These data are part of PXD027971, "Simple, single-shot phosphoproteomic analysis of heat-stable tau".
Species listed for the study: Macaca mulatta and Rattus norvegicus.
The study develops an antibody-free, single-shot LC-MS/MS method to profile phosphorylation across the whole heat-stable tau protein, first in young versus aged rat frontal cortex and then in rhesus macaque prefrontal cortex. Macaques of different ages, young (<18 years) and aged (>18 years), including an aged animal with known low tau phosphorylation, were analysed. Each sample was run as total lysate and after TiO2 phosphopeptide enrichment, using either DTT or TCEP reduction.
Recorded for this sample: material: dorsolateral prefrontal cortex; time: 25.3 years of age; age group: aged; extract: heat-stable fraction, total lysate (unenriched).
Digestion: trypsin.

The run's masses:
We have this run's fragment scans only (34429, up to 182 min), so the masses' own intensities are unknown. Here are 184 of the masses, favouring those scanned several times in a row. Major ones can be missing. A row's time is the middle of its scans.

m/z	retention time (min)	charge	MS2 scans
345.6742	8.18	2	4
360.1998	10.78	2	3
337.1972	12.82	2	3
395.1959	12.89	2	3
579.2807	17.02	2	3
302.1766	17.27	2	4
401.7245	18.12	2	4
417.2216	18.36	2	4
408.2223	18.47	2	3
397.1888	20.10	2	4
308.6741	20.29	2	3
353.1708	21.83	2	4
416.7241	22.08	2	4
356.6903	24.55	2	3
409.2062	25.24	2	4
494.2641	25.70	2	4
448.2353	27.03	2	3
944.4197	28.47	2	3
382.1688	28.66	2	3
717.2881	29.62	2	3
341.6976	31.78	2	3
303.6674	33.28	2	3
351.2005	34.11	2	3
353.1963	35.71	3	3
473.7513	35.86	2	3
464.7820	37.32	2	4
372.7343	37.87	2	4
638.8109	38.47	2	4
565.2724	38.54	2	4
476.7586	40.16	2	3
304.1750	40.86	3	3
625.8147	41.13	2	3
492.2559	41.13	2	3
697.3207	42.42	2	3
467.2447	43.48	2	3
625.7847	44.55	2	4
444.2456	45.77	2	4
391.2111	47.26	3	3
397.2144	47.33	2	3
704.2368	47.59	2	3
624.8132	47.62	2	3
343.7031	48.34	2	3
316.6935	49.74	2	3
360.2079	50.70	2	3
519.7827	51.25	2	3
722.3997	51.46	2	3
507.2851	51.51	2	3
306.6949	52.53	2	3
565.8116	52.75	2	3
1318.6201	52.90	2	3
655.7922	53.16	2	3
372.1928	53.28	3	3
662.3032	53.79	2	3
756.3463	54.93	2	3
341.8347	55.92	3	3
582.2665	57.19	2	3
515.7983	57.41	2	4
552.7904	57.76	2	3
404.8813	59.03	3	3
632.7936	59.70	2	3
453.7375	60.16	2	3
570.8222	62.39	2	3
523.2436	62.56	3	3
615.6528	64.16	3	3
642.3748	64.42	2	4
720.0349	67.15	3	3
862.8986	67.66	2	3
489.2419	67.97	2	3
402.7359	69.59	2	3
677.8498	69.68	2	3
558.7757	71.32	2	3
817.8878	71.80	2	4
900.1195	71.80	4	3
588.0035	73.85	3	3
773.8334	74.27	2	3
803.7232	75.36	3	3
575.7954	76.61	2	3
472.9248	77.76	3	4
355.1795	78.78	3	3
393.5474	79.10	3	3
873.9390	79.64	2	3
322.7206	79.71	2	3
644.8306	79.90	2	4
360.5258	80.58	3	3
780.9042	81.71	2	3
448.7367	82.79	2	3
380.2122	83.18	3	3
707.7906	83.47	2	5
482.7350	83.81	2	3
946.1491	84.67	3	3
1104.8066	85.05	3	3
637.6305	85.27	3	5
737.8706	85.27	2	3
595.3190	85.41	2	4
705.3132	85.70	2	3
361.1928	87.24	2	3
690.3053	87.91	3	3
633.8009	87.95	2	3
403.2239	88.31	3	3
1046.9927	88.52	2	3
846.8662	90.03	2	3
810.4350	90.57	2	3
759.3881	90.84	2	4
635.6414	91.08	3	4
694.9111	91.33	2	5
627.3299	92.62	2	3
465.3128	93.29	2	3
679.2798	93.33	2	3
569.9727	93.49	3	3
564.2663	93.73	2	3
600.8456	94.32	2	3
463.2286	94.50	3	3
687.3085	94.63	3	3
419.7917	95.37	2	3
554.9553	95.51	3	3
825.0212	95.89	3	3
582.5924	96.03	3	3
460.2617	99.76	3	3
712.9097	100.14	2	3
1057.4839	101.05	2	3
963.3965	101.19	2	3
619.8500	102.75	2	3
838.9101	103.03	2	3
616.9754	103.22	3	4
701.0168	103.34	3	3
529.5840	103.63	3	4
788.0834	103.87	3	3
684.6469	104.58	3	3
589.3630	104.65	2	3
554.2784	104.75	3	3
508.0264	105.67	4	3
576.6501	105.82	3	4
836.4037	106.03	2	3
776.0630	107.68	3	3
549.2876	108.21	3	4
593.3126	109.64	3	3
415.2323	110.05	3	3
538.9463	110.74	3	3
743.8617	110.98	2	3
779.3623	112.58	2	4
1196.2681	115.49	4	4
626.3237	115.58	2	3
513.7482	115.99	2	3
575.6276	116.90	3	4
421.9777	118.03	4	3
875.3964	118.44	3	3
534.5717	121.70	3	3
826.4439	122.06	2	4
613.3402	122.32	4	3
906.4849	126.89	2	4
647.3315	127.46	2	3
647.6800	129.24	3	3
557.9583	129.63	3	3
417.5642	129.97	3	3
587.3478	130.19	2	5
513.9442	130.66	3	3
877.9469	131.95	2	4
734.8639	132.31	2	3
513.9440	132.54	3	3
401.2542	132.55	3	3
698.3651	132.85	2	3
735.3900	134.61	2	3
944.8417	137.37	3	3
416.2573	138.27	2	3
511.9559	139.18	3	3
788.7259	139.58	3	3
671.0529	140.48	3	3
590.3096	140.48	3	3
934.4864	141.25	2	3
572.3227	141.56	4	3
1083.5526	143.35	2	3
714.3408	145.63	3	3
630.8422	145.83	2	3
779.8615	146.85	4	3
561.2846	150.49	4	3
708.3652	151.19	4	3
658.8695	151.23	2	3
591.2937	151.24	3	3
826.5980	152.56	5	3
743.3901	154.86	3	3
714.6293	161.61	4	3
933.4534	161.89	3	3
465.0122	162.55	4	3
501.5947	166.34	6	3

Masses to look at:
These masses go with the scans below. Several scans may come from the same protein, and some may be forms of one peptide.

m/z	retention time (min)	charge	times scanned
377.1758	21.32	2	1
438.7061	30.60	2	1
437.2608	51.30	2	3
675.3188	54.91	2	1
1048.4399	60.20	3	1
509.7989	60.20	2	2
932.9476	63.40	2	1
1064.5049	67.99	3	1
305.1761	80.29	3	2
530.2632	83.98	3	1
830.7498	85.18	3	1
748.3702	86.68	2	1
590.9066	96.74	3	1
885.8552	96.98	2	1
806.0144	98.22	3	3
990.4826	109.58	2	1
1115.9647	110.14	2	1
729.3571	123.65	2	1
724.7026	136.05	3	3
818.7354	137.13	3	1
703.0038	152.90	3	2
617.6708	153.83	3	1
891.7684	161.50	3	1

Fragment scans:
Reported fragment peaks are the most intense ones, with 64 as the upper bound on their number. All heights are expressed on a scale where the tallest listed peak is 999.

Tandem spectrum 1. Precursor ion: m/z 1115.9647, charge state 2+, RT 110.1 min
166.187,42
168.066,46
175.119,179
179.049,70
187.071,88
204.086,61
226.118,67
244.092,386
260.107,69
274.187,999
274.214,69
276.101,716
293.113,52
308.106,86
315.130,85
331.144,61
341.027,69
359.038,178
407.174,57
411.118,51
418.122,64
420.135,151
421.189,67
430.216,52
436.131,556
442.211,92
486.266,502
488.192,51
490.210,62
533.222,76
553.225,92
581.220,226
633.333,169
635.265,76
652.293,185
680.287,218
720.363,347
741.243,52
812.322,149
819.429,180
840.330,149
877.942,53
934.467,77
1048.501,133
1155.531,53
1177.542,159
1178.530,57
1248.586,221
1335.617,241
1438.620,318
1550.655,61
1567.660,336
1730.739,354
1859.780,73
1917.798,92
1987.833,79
Candidate peptides:
- DQAGEYECSAENDVSFPDVR [almost certain]
Protein: Neuronal growth regulator 1 (EGK_00881, A0A8J8XL07)
Peak assignments:
y1: 175.119
GE internal: 187.071
b2: 244.092
y2: 274.187
EY internal: 293.113
b3: 315.130
y4: 486.266
y5: 633.333
y6: 720.363
y7: 819.429
y8: 934.467
y9: 1048.501
y10: 1177.542
y11: 1248.586
y12: 1335.617
y13: 1438.620
y14-NH3: 1550.655
y14: 1567.660
y15: 1730.739
y16: 1859.780
y18: 1987.833

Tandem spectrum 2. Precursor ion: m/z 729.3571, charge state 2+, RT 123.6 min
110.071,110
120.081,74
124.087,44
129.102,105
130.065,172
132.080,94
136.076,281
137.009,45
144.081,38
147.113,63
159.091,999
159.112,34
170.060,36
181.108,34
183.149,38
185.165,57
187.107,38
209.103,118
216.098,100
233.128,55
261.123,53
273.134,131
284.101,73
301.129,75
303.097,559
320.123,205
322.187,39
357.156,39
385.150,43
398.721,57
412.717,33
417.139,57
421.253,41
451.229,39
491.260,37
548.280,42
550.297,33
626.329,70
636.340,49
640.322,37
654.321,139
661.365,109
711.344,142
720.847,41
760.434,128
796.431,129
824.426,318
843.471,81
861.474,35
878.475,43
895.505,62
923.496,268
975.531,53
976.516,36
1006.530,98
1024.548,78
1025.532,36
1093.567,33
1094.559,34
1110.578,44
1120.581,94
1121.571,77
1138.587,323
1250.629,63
Candidate peptides: no reliable match

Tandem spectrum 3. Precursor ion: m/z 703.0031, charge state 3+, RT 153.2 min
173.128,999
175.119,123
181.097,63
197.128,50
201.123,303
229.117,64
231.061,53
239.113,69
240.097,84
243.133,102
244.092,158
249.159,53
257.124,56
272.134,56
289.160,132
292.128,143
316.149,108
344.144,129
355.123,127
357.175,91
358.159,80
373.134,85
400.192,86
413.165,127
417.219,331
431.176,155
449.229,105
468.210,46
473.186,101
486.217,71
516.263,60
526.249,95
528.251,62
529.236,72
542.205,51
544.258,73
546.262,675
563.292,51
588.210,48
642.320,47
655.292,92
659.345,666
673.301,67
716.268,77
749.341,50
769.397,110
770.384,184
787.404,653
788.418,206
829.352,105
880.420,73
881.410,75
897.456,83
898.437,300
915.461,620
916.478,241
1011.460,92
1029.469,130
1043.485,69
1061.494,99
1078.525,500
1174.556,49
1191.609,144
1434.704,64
Candidate peptides:
- SIDDLEDQLYQQLEQNR [almost certain]
Protein: Tropomyosin 1 (TPM1, F7GV63)
Peak assignments:
a2: 173.128
y1: 175.119
b2: 201.123
ID internal: 229.117
DD internal: 231.061
LE internal: 243.133
DQ internal: 244.092
QQ internal: 257.124
y2-NH3: 272.134
y2: 289.160
YQ internal: 292.128
b3: 316.149
IDD internal: 344.144
EDQ-H2O internal: 355.123
DQL internal: 357.175
DLE internal: 358.159
EDQ internal: 373.134
y3-NH3: 400.192
b4-H2O: 413.165
y3: 417.219
b4: 431.176
y7-H2O^2: 449.229
DDLE internal: 473.186
LEDQ internal: 486.217
a5: 516.263
b5-H2O: 526.249
y4-H2O: 528.251
y4-NH3: 529.236
b5: 544.258
y4: 546.262
y5-NH3: 642.320
b6-H2O: 655.292
y5: 659.345
b6: 673.301
y6-H2O: 769.397
y6: 787.404
y7-H2O: 897.456
y7-NH3: 898.437
y7: 915.461
b9-H2O: 1011.460
b9: 1029.469
y8-NH3: 1061.494
y8: 1078.525
y9: 1191.609
y11: 1434.704

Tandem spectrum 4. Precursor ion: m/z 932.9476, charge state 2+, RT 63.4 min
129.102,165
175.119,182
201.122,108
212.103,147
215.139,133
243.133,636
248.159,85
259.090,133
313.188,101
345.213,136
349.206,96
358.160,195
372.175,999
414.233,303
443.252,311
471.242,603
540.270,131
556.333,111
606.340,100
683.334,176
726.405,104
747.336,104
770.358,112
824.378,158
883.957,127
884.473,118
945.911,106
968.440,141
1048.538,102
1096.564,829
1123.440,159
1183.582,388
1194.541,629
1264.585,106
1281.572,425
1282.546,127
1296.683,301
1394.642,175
Candidate peptides:
- IEEVLSPEGSPSKS(+79.97)PTK [highly likely]
Protein: Class II aldolase/adducin N-terminal domain-containing protein (EGK_20056, A0A8J8XTH3)
Peak assignments:
y1-H2O: 129.102
LS internal: 201.122
a2: 215.139
b2: 243.133
y2: 248.159
EE internal: 259.090
PSK internal: 313.188
y3: 345.213
EEV internal: 358.160
b3: 372.175
y4-H3PO4: 414.233
a4: 443.252
b4: 471.242
y7-H3PO4: 726.405
y7: 824.378
p-H3PO4^2: 883.957
y9: 968.440
y11-H3PO4: 1096.564
y12-H3PO4: 1183.582
y11: 1194.541
y12: 1281.572
y13-H3PO4: 1296.683
y13: 1394.642

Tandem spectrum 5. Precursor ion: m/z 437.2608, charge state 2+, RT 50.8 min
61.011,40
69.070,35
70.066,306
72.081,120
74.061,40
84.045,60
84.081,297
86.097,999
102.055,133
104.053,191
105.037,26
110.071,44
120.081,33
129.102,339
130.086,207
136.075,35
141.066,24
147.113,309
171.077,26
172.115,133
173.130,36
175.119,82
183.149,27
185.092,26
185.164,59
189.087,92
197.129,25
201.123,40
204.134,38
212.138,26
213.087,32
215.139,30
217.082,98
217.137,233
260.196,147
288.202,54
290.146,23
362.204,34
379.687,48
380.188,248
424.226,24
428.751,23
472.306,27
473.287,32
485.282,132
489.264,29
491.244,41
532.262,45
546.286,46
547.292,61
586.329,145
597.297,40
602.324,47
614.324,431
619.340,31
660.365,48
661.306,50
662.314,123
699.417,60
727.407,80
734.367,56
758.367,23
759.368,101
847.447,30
Candidate peptides:
- RLTNELK [more likely than not]
Protein: Tropomyosin 1 (TPM1, F7GV63), if the peptide is right
Peak assignments:
Imm-T: 74.061
Imm-E-H2O: 84.045
Imm-K-NH3: 84.081
Imm-L/I: 86.097
Imm-E: 102.055
y1-H2O: 129.102
y1-NH3: 130.086
y1: 147.113
y2: 260.196
p-NH3^2: 428.751
b4: 485.282
a5: 586.329
b5-NH3: 597.297
b5: 614.324
a6: 699.417
b6: 727.407
Another precursor seems to contribute: MISEIDKEGTGK, charge 3, m/z 436.56; its peaks: y2 204.134, y4 362.204, y5 491.244, y6 619.340, y7 734.367, y8 847.447

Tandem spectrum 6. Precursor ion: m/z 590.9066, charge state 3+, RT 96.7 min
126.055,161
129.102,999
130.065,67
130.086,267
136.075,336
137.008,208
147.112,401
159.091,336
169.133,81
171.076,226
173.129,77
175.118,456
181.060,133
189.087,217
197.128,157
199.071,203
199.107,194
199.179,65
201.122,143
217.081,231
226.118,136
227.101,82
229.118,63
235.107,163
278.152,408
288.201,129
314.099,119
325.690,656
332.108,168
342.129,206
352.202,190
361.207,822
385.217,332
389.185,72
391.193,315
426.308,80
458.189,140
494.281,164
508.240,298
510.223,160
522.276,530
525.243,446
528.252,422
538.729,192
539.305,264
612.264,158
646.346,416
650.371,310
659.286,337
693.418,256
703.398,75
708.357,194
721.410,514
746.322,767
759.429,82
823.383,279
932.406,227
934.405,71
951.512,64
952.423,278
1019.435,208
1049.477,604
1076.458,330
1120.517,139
Candidate peptides:
- ESTDDFGSWSMHTDR [almost certain]
Protein: Reticulon (EGK_06080, G7NCQ8)
Peak assignments:
Imm-W: 159.091
y1: 175.118
a2: 189.087
b2-H2O: 199.071
b2: 217.081
TDD-H2O internal: 314.099
TDD internal: 332.108
y3: 391.193
y7-NH3^2: 458.189
y8^2: 510.223
y4: 528.252
y9^2: 538.729
y10^2: 612.264
y5: 659.286
y6: 746.322
y7: 932.406
y8: 1019.435
y9: 1076.458
Another precursor seems to contribute: RVEHKAPEDTVTEMK, charge 3, m/z 590.63; its peaks: y1 147.112, y2 278.152, b3 385.217, y4 508.240, b4 522.276, b5 650.371, y6 708.357, b6 721.410, y7 823.383, y8 952.423, y9 1049.477, y10 1120.517

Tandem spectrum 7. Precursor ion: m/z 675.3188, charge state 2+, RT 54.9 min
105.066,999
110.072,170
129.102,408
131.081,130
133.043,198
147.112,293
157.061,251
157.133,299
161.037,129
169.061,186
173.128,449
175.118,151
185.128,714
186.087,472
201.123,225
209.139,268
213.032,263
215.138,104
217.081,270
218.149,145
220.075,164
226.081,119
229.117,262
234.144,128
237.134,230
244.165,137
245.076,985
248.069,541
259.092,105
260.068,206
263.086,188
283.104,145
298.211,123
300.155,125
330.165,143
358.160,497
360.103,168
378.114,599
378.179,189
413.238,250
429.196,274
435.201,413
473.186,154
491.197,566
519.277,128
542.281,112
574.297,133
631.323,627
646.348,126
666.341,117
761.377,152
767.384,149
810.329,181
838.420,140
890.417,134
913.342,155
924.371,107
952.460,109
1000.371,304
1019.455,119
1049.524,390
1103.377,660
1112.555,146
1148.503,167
Candidate peptides:
- SLEEEDQETLR with an M+1 precursor [highly likely]
Protein: Nestin (NES, A0A1D5Q2E6)
Peak assignments:
a2: 173.128
y1: 175.118
b2: 201.123
b3: 330.165
y5: 646.348
y6: 761.377
y7: 890.417
y8: 1019.455
y9: 1148.503

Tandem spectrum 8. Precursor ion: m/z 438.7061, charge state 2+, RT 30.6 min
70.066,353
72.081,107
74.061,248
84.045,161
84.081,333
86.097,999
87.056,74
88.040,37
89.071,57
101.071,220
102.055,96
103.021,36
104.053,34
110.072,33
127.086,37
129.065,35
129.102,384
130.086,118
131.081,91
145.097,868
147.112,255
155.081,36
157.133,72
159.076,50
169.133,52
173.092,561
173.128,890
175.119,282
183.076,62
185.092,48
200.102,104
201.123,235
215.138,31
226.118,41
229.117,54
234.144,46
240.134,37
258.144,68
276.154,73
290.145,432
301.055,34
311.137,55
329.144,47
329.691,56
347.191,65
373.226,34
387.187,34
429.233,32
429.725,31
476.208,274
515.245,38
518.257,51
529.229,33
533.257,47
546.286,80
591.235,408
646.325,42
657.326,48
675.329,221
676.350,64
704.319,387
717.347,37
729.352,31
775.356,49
Candidate peptides:
- TALDADDR [almost certain]
Protein: Reticulon (EGK_06080, G7NCQ8)
Peak assignments:
a1: 74.061
Imm-L/I: 86.097
Imm-D: 88.040
a2: 145.097
b2-H2O: 155.081
b2: 173.092
y1: 175.119
LD-CO internal: 201.123
LD internal: 229.117
y2: 290.145
y4: 476.208
y5: 591.235
y6: 704.319
y7: 775.356

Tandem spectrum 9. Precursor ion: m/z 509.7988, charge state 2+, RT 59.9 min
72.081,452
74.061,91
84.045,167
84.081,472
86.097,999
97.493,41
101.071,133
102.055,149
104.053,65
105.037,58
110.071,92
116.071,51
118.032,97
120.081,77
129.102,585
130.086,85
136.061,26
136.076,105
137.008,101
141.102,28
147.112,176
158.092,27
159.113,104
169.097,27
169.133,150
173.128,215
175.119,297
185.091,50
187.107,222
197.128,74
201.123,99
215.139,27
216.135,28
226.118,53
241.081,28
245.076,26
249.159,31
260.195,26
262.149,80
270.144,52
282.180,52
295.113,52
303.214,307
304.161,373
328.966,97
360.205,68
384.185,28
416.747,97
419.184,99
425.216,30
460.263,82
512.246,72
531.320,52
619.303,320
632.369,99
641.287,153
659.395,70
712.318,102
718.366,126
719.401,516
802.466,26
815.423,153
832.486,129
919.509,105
Candidate peptides:
- VSISTLN(+0.98)KR [almost certain]
Protein: Neuronal growth regulator 1 (EGK_00881, A0A8J8XL07)
Peak assignments:
Imm-V: 72.081
Imm-T: 74.061
Imm-K-NH3: 84.081
Imm-L/I: 86.097
y1-NH3: 158.092
a2: 159.113
b2-H2O: 169.097
SI-CO internal: 173.128
y1: 175.119
b2: 187.107
TL-H2O internal: 197.128
SI internal: 201.123
TL internal: 215.139
b3-H2O: 282.180
y2: 303.214
y6^2: 360.205
y7^2: 416.747
y8^2: 460.263
y4: 531.320
y5: 632.369
y6: 719.401
y7: 832.486

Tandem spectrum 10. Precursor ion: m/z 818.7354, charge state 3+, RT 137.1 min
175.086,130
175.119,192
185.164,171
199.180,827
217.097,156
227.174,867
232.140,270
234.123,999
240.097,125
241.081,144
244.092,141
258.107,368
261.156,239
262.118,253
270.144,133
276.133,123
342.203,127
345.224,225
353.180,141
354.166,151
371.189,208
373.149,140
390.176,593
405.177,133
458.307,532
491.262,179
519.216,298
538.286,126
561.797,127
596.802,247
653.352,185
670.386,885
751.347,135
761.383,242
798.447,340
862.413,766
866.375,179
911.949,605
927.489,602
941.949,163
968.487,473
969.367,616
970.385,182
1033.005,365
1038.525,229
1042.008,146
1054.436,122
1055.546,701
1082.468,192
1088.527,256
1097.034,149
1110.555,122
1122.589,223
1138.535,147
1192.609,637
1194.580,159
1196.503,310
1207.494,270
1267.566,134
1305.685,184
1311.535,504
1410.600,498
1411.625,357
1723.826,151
Candidate peptides:
- NFQELVSDSELHQEQPDILGR [almost certain]
Protein: Reticulon (EGK_06080, G7NCQ8)
Peak assignments:
y1: 175.119
IL-CO internal: 199.180
IL internal: 227.174
y2: 232.140
a2: 234.123
QE-H2O internal: 240.097
QE internal: 258.107
b2: 262.118
FQ internal: 276.133
ELV internal: 342.203
y3: 345.224
QEL-H2O internal: 353.180
QEL internal: 371.189
b3-NH3: 373.149
b3: 390.176
FQE internal: 405.177
y4: 458.307
b4: 519.216
y10^2: 596.802
y11^2: 653.352
y6: 670.386
y13^2: 761.383
y7: 798.447
y15^2: 862.413
y16^2: 911.949
y8: 927.489
y17^2: 968.487
y18^2: 1033.005
y9-NH3: 1038.525
y9: 1055.546
y19-NH3^2: 1088.527
y19^2: 1097.034
y10: 1192.609
y11: 1305.685
y15: 1723.826

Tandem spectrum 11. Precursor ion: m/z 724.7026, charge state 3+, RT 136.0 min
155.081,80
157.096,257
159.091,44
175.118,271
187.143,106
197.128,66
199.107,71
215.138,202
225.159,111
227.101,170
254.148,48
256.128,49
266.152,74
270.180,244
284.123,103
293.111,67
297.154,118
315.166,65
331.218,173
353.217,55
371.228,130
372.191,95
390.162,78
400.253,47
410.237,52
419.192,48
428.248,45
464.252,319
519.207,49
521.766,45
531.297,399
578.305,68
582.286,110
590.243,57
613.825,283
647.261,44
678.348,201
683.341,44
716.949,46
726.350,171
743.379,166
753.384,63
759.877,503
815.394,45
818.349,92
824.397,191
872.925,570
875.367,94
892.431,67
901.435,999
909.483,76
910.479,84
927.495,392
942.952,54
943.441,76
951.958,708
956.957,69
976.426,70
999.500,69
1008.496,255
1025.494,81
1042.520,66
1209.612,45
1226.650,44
Candidate peptides:
- GVLTGPEYEALDALPDAERR [almost certain]
Protein: Nucleolar protein 3 (NOL3, F6UJ43)
Peak assignments:
GP internal: 155.081
b2: 157.096
y1: 175.118
LT-CO internal: 187.143
LT-H2O internal: 197.128
PE-CO internal: 199.107
LT internal: 215.138
PE internal: 227.101
TGP internal: 256.128
y4^2: 266.152
b3: 270.180
GPE internal: 284.123
EY internal: 293.111
y2: 331.218
b4-H2O: 353.217
b4: 371.228
y6^2: 372.191
PEY internal: 390.162
a5: 400.253
b5-H2O: 410.237
b5: 428.248
y8^2: 464.252
PEYE internal: 519.207
y9^2: 521.766
y4: 531.297
y10^2: 578.305
PEYEA internal: 590.243
y11^2: 613.825
y12^2: 678.348
y6-NH3: 726.350
y6: 743.379
y13^2: 759.877
y14-H2O^2: 815.394
y14^2: 824.397
y15^2: 872.925
y16-H2O^2: 892.431
y16^2: 901.435
y8-H2O: 909.483
y8-H2O 13C: 910.479
y8: 927.495
y17-H2O^2: 942.952
y17-NH3^2: 943.441
y17^2: 951.958
y18^2: 1008.496
y9-NH3: 1025.494
y9: 1042.520
y11-NH3: 1209.612
y11: 1226.650

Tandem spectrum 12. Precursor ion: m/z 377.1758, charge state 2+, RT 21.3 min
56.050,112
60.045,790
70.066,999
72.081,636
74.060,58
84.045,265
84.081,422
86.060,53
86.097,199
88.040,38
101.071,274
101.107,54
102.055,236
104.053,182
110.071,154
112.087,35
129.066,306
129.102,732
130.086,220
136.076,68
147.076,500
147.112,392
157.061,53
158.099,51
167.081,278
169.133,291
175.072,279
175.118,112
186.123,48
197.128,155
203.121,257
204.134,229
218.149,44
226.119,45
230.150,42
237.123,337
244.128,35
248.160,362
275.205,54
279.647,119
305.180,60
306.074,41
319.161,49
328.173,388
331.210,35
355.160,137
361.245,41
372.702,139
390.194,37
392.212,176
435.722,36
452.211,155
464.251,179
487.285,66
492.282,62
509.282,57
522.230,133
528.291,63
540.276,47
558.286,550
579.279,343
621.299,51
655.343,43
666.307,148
Candidate peptides:
- SSDCITK [almost certain]
Protein: Reticulon (EGK_06080, G7NCQ8)
Peak assignments:
a1: 60.045
Imm-T: 74.060
Imm-K-NH3: 84.081
Imm-L/I: 86.097
Imm-D: 88.040
Imm-K: 101.107
y1-H2O: 129.102
y1-NH3: 130.086
a2: 147.076
y1: 147.112
b2-H2O: 157.061
b2: 175.072
y2-H2O: 230.150
y2: 248.160
SDC internal: 306.074
y3: 361.245
y4: 464.251
y5: 579.279
y6: 666.307

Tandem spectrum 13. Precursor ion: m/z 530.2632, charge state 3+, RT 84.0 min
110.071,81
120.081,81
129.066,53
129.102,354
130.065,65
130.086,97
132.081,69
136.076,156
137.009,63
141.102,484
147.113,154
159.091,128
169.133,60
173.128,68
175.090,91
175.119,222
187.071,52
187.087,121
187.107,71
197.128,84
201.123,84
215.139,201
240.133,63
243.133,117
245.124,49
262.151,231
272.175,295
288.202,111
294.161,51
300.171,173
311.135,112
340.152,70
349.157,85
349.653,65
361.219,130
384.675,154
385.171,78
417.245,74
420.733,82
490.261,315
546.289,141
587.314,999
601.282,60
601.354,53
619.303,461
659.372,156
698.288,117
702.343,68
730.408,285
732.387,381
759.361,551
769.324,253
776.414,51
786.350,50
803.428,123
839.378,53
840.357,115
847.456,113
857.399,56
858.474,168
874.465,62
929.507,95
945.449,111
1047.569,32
Candidate peptides:
- QFSHTNAALEEVSR [almost certain]
Protein: Reticulon (EGK_06080, G7NCQ8)
Peak assignments:
Imm-H: 110.071
Imm-F: 120.081
y1: 175.119
y2-NH3: 245.124
y2: 262.151
b6-H2O^2: 349.157
b6-NH3^2: 349.653
y3: 361.219
b7-H2O^2: 384.675
b7-NH3^2: 385.171
y4: 490.261
b5: 601.282
y5: 619.303
b6-NH3: 698.288
y6: 732.387
b7-NH3: 769.324
b7: 786.350
y7: 803.428
b8-H2O: 839.378
b8-NH3: 840.357
b8: 857.399
y8: 874.465
Another precursor seems to contribute: LWGDPVESR, charge 2, m/z 529.76; its peaks: b2 300.171, y5 587.314, y6 702.343, y7 759.361, y8 945.449

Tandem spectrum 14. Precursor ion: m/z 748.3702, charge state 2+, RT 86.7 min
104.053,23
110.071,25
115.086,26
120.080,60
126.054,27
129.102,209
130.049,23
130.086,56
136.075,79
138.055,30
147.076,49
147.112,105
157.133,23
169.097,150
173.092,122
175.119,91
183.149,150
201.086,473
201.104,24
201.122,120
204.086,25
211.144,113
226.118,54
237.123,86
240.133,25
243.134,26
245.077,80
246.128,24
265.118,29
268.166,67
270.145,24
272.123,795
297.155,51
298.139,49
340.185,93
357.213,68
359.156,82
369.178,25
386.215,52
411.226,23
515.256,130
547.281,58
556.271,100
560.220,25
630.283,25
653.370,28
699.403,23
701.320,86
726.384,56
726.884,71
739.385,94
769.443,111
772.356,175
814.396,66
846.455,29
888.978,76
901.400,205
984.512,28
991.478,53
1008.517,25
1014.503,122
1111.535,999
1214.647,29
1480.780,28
Candidate peptides:
- AEALPLEAADEGGPR [almost certain]
Protein: Hyperpolarization activated cyclic nucleotide gated potassium and sodium channel 2 (HCN2, F7EIQ2)
Peak assignments:
a2: 173.092
y1: 175.119
LP-CO internal: 183.149
b2: 201.086
LP internal: 211.144
LE internal: 243.134
DE internal: 245.077
b3: 272.123
PLE internal: 340.185
y4: 386.215
EALP internal: 411.226
y5: 515.256
y11^2: 556.271
y6: 630.283
y7: 701.320
y8: 772.356
y9: 901.400
y11: 1111.535

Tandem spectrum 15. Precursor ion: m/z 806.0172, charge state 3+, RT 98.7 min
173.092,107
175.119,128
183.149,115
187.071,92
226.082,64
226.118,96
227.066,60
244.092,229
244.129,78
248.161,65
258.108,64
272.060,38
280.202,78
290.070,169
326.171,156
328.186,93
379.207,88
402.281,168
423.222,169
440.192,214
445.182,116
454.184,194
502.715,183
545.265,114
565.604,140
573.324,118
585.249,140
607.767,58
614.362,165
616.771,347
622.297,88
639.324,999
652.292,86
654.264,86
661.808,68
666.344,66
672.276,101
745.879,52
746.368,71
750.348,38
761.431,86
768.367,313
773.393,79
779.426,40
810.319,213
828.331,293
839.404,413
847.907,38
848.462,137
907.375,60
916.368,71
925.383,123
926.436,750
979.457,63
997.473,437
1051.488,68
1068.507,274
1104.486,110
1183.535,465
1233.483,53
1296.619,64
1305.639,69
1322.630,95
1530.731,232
Candidate peptides:
- DQAGEYEC(+57.02)SAENDVSFPDVRK [highly likely]
Protein: Neuronal growth regulator 1 (EGK_00881, A0A8J8XL07)
Peak assignments:
b2-H2O: 226.082
b2-NH3: 227.066
b2: 244.092
y3: 402.281
y5: 614.362
y6: 761.431
y7: 848.462
y11: 1305.639

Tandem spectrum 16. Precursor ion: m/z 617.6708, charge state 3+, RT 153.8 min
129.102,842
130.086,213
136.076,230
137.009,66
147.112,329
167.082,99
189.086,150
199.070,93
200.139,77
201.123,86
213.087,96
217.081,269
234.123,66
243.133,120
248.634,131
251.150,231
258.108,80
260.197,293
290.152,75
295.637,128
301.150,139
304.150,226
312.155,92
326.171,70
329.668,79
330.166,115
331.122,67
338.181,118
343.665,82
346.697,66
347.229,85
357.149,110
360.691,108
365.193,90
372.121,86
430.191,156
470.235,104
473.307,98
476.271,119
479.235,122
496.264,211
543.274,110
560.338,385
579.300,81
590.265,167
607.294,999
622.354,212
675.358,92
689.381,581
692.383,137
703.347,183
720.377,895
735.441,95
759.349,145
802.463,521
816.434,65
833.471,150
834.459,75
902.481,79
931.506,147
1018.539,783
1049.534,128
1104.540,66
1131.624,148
Candidate peptides:
- LHNNQLISELESNVIK [almost certain]
Protein: Sperm antigen with calponin homology and coiled-coil domains 1 (SPECC1, F6YFS0)
Peak assignments:
y1-H2O: 129.102
y1-NH3: 130.086
y1: 147.112
SE-CO internal: 189.086
SE-H2O internal: 199.070
IS internal: 201.123
SE internal: 217.081
EL internal: 243.133
b2: 251.150
y2: 260.197
b5-NH3^2: 295.637
SNV internal: 301.150
b5^2: 304.150
ISE-H2O internal: 312.155
ISE internal: 330.166
ESN internal: 331.122
NNQ internal: 357.149
b6^2: 360.691
b3: 365.193
ESNV internal: 430.191
NNQL internal: 470.235
y4: 473.307
b4: 479.235
y5: 560.338
a5: 579.300
b5-NH3: 590.265
b5: 607.294
y6: 689.381
a6: 692.383
b6-NH3: 703.347
b6: 720.377
y7: 802.463
b7-NH3: 816.434
b8-H2O: 902.481
y8: 931.506
y9: 1018.539
b9: 1049.534
y10: 1131.624

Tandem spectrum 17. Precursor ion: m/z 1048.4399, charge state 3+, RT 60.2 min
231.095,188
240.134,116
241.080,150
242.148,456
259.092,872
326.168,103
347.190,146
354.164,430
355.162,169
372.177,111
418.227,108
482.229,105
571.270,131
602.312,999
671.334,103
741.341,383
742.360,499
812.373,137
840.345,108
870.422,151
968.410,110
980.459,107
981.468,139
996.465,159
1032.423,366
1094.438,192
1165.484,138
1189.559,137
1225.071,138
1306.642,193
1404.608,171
Candidate peptides:
- EELQANGSAPAADKEEPAAAGS(+79.97)GAAS(+79.97)PSAAEK with an M+1 precursor [more likely than not]
- EELQAN(+0.98)GS(+79.97)APAADKEEPAAAGSGAAS(+79.97)PSAAEK [less likely]
Protein: Myristoylated alanine-rich C-kinase substrate (MARCKS, A0A1D5Q102)
Peak assignments under the best match:
a2: 231.095
APA internal: 240.134
b2-H2O: 241.080
LQ internal: 242.148
b2: 259.092
y3: 347.190
b3-H2O: 354.164
PAAD internal: 355.162
b3: 372.177
y4: 418.227
b4-H2O: 482.229
b5: 571.270
y6: 602.312
y7-H3PO4: 671.334
y8-H3PO4: 742.360
y8: 840.345
y10-H3PO4: 870.422
y10: 968.410
y12-H3PO4: 1094.438
y13-H3PO4: 1165.484
y16-H3PO4: 1404.608

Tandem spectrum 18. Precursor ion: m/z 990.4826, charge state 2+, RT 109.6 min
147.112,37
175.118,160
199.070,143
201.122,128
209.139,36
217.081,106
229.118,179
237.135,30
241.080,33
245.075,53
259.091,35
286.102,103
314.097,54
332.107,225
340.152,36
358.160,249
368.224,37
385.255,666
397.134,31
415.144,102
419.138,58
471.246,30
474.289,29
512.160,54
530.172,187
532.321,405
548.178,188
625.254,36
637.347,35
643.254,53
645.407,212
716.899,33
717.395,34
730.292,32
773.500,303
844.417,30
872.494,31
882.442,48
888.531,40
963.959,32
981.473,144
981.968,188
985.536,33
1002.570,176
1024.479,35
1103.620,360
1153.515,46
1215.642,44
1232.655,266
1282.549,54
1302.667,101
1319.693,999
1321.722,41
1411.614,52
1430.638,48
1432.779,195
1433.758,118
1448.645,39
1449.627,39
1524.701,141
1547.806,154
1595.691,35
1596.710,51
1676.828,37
Candidate peptides:
- ESSEDISETNDKLFPLR [almost certain]
Protein: Reticulon (EGK_06080, G7NCQ8)
Peak assignments:
y1: 175.118
b2-H2O: 199.070
IS internal: 201.122
b2: 217.081
DI internal: 229.118
ED internal: 245.075
b3-H2O: 286.102
SED-H2O internal: 314.097
SED internal: 332.107
EDI-H2O internal: 340.152
EDI internal: 358.160
y3-NH3: 368.224
y3: 385.255
b4-H2O: 415.144
SSED internal: 419.138
b5-H2O: 530.172
y4: 532.321
b5: 548.178
b6-H2O: 643.254
y5: 645.407
y12^2: 716.899
y12^2 13C: 717.395
b7-H2O: 730.292
y6: 773.500
y15^2: 882.442
y7: 888.531
p-H2O^2: 981.473
p-NH3^2: 981.968
y8-NH3: 985.536
y8: 1002.570
y9: 1103.620
y10-NH3: 1215.642
y10: 1232.655
y11-NH3: 1302.667
y11: 1319.693
b13-H2O: 1430.638
y12: 1432.779
b13: 1448.645
y13: 1547.806
b14: 1595.691
y14: 1676.828

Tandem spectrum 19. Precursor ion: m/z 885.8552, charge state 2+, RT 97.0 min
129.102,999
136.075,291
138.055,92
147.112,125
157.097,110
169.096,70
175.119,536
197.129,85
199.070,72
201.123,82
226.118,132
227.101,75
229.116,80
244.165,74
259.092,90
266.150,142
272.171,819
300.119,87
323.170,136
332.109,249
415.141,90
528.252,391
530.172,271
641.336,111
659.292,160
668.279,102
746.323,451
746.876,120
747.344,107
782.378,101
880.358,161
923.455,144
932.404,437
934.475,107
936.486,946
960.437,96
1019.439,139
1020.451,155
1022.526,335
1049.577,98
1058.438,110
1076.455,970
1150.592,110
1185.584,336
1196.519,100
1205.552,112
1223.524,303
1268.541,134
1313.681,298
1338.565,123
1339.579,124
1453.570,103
Same neutral mass as scan 6, at another charge and at about the same time. The peaks in common include that scan's y1, y4, y5, y6, y7, y8 and y9.
Candidate peptides:
- ESTDDFGSWSMHTDR [almost certain]
Protein: Reticulon (EGK_06080, G7NCQ8)
Peak assignments:
y1: 175.119
b2-H2O: 199.070
b3-H2O: 300.119
TDD internal: 332.109
b4-H2O: 415.141
y4: 528.252
b5-H2O: 530.172
y5: 659.292
y6: 746.323
y7: 932.404
y8: 1019.439
y9-H2O: 1058.438
y9: 1076.455
y10: 1223.524
y12: 1453.570

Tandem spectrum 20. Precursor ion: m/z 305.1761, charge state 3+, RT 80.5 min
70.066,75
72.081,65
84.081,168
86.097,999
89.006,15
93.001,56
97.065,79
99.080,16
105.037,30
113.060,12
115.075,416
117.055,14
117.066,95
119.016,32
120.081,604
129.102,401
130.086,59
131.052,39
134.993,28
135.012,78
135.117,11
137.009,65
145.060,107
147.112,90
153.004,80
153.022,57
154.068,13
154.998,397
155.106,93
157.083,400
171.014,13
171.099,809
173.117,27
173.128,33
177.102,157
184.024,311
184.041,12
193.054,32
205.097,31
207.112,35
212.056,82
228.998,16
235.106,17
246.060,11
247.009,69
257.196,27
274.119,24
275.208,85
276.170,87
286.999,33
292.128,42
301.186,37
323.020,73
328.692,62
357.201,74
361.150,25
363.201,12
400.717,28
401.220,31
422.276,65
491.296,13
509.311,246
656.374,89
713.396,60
Candidate peptides:
- LSGFSFKK [almost certain]
Protein: Myristoylated alanine-rich C-kinase substrate (MARCKS, A0A1D5Q102)
Peak assignments:
Imm-K-NH3: 84.081
Imm-L/I: 86.097
Imm-F: 120.081
y1-H2O: 129.102
y1-NH3: 130.086
y1: 147.112
a2: 173.128
y2-H2O: 257.196
SGF-H2O internal: 274.119
y2: 275.208
SGF internal: 292.128
y5^2: 328.692
y6^2: 357.201
SFK internal: 363.201
y7^2: 400.717
y3: 422.276
y4-H2O: 491.296
y4: 509.311
y5: 656.374
y6: 713.396

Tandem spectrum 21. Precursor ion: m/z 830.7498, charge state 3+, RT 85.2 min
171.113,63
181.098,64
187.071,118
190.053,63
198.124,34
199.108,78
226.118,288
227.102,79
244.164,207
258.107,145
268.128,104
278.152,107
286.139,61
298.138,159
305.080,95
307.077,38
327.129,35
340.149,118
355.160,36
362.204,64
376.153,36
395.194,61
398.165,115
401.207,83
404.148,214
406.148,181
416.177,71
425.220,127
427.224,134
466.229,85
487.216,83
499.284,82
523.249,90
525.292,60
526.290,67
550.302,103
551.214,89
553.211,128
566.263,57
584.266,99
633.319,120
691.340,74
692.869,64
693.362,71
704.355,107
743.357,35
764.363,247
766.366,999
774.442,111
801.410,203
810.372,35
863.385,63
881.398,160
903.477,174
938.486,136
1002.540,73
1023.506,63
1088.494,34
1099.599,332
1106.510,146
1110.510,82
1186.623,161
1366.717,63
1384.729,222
Candidate peptides:
- EGAASPAPEAPQPTSPVETSTQLPK [almost certain]
Protein: Coiled-coil domain containing 9 (CCDC9, A0A5F7ZUE4)
Peak assignments:
b2: 187.071
y2: 244.164
b3: 258.107
PTS-H2O internal: 268.128
PTS internal: 286.139
APE internal: 298.138
PAPE internal: 395.194
b5-H2O: 398.165
b5: 416.177
PAPEA internal: 466.229
PEAPQ internal: 523.249
y10^2: 550.302
b7: 584.266
y13^2: 692.869
y7: 774.442
b10-H2O: 863.385
b10: 881.398
y8: 903.477
y9: 1002.540
b12-H2O: 1088.494
y10: 1099.599
b12: 1106.510
y11: 1186.623
y13-H2O: 1366.717
y13: 1384.729

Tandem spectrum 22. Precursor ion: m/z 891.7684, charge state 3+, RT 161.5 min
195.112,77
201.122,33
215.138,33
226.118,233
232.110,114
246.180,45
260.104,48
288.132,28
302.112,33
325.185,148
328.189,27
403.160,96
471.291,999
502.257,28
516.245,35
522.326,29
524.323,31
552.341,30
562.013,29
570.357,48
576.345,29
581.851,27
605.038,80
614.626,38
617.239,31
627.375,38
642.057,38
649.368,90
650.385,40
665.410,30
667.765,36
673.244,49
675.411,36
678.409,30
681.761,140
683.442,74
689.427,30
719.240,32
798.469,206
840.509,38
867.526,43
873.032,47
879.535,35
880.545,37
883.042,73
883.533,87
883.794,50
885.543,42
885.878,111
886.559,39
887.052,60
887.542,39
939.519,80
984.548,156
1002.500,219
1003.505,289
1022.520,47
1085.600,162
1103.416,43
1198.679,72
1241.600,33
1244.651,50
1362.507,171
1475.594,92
Candidate peptides:
- C(+57.02)VNDMHNFTNEILTWDLVPQVK [almost certain]
Protein: Reticulon (EGK_06080, G7NCQ8)
Peak assignments:
LT internal: 215.138
PQ internal: 226.118
a2: 232.110
y2: 246.180
b2: 260.104
TW internal: 288.132
WD internal: 302.112
VPQ internal: 325.185
TWD internal: 403.160
y4: 471.291
LTWD internal: 516.245
y5: 570.357
b10^2: 617.239
b11-NH3^2: 673.244
b11^2: 681.761
y6: 683.442
y7: 798.469
y8: 984.548
y9: 1085.600
y10: 1198.679
b11: 1362.507
b12: 1475.594

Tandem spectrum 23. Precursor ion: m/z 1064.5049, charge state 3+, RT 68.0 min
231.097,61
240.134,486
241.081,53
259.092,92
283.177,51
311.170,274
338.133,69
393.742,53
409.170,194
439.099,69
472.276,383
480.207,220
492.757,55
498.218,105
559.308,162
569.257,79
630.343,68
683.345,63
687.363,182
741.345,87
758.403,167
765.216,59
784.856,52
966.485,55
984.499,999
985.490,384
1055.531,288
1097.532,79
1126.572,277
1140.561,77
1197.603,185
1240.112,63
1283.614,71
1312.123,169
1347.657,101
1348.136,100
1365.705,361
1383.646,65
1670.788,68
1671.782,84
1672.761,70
Candidate peptides:
- EEPAAAGSGAASPSAAEKDEPAAAAPEAGASPVEK [highly likely]
Protein: Myristoylated alanine-rich C-kinase substrate (MARCKS, A0A1D5Q102)
Peak assignments:
a2: 231.097
PAA internal: 240.134
b2-H2O: 241.081
b2: 259.092
PAAA internal: 311.170
b3-H2O: 338.133
b4-H2O: 409.170
y4: 472.276
b5-H2O: 480.207
y10^2: 492.757
b5: 498.218
y5: 559.308
b6: 569.257
y6: 630.343
y15^2: 683.345
y7: 687.363
y8: 758.403
y10-H2O: 966.485
y10: 984.499
y11: 1055.531
y12: 1126.572
y24^2: 1140.561
y13: 1197.603
y27^2: 1240.112
y28^2: 1283.614
y29^2: 1312.123
y30^2: 1347.657
y15: 1365.705

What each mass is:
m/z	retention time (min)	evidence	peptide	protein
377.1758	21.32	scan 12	SSDCITK	Reticulon (G7NCQ8)
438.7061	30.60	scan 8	TALDADDR	Reticulon (G7NCQ8)
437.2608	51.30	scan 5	RLTNELK (uncertain)	TPM1, if the peptide is right
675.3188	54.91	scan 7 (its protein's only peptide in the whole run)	SLEEEDQETLR with an M+1 precursor	NES (rests on one peptide)
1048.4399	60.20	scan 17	EELQANGSAPAADKEEPAAAGS(+79.97)GAAS(+79.97)PSAAEK with an M+1 precursor (modification uncertain)	MARCKS
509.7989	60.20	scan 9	VSISTLN(+0.98)KR	Neuronal growth regulator 1 (A0A8J8XL07)
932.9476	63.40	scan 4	IEEVLSPEGSPSKS(+79.97)PTK	Class II aldolase/adducin N-terminal domain-containing protein (A0A8J8XTH3)
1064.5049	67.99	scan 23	EEPAAAGSGAASPSAAEKDEPAAAAPEAGASPVEK	MARCKS
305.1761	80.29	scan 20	LSGFSFKK	MARCKS
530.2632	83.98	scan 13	QFSHTNAALEEVSR	Reticulon (G7NCQ8)
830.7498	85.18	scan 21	EGAASPAPEAPQPTSPVETSTQLPK	CCDC9
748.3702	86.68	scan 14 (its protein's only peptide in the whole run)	AEALPLEAADEGGPR	HCN2 (rests on one peptide)
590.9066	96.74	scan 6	ESTDDFGSWSMHTDR	Reticulon (G7NCQ8)
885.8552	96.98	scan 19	ESTDDFGSWSMHTDR	Reticulon (G7NCQ8)
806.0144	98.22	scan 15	DQAGEYEC(+57.02)SAENDVSFPDVRK	Neuronal growth regulator 1 (A0A8J8XL07)
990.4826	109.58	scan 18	ESSEDISETNDKLFPLR	Reticulon (G7NCQ8)
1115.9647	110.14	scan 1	DQAGEYECSAENDVSFPDVR	Neuronal growth regulator 1 (A0A8J8XL07)
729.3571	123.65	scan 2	unknown	-
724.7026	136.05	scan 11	GVLTGPEYEALDALPDAERR	NOL3
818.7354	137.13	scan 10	NFQELVSDSELHQEQPDILGR	Reticulon (G7NCQ8)
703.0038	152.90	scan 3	SIDDLEDQLYQQLEQNR	TPM1
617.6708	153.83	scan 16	LHNNQLISELESNVIK	SPECC1
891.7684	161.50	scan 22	C(+57.02)VNDMHNFTNEILTWDLVPQVK	Reticulon (G7NCQ8)

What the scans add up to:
- Scans 1, 9 and 15: 3 peptides of Neuronal growth regulator 1 (EGK_00881, A0A8J8XL07). These scans cover residues 91-99 and 196-216 of its 354 residues.
- Scans 6, 8, 10, 12, 13, 18, 19 and 22: 7 peptides of Reticulon (EGK_06080, G7NCQ8). These scans cover residues 197-204, 267-298, 314-349, 355-361 and 554-574 of its 1030 residues.
- Scans 17, 20 and 23: 3 peptides of Myristoylated alanine-rich C-kinase substrate (MARCKS, A0A1D5Q102). These scans cover residues 56-104 and 165-172 of its 331 residues.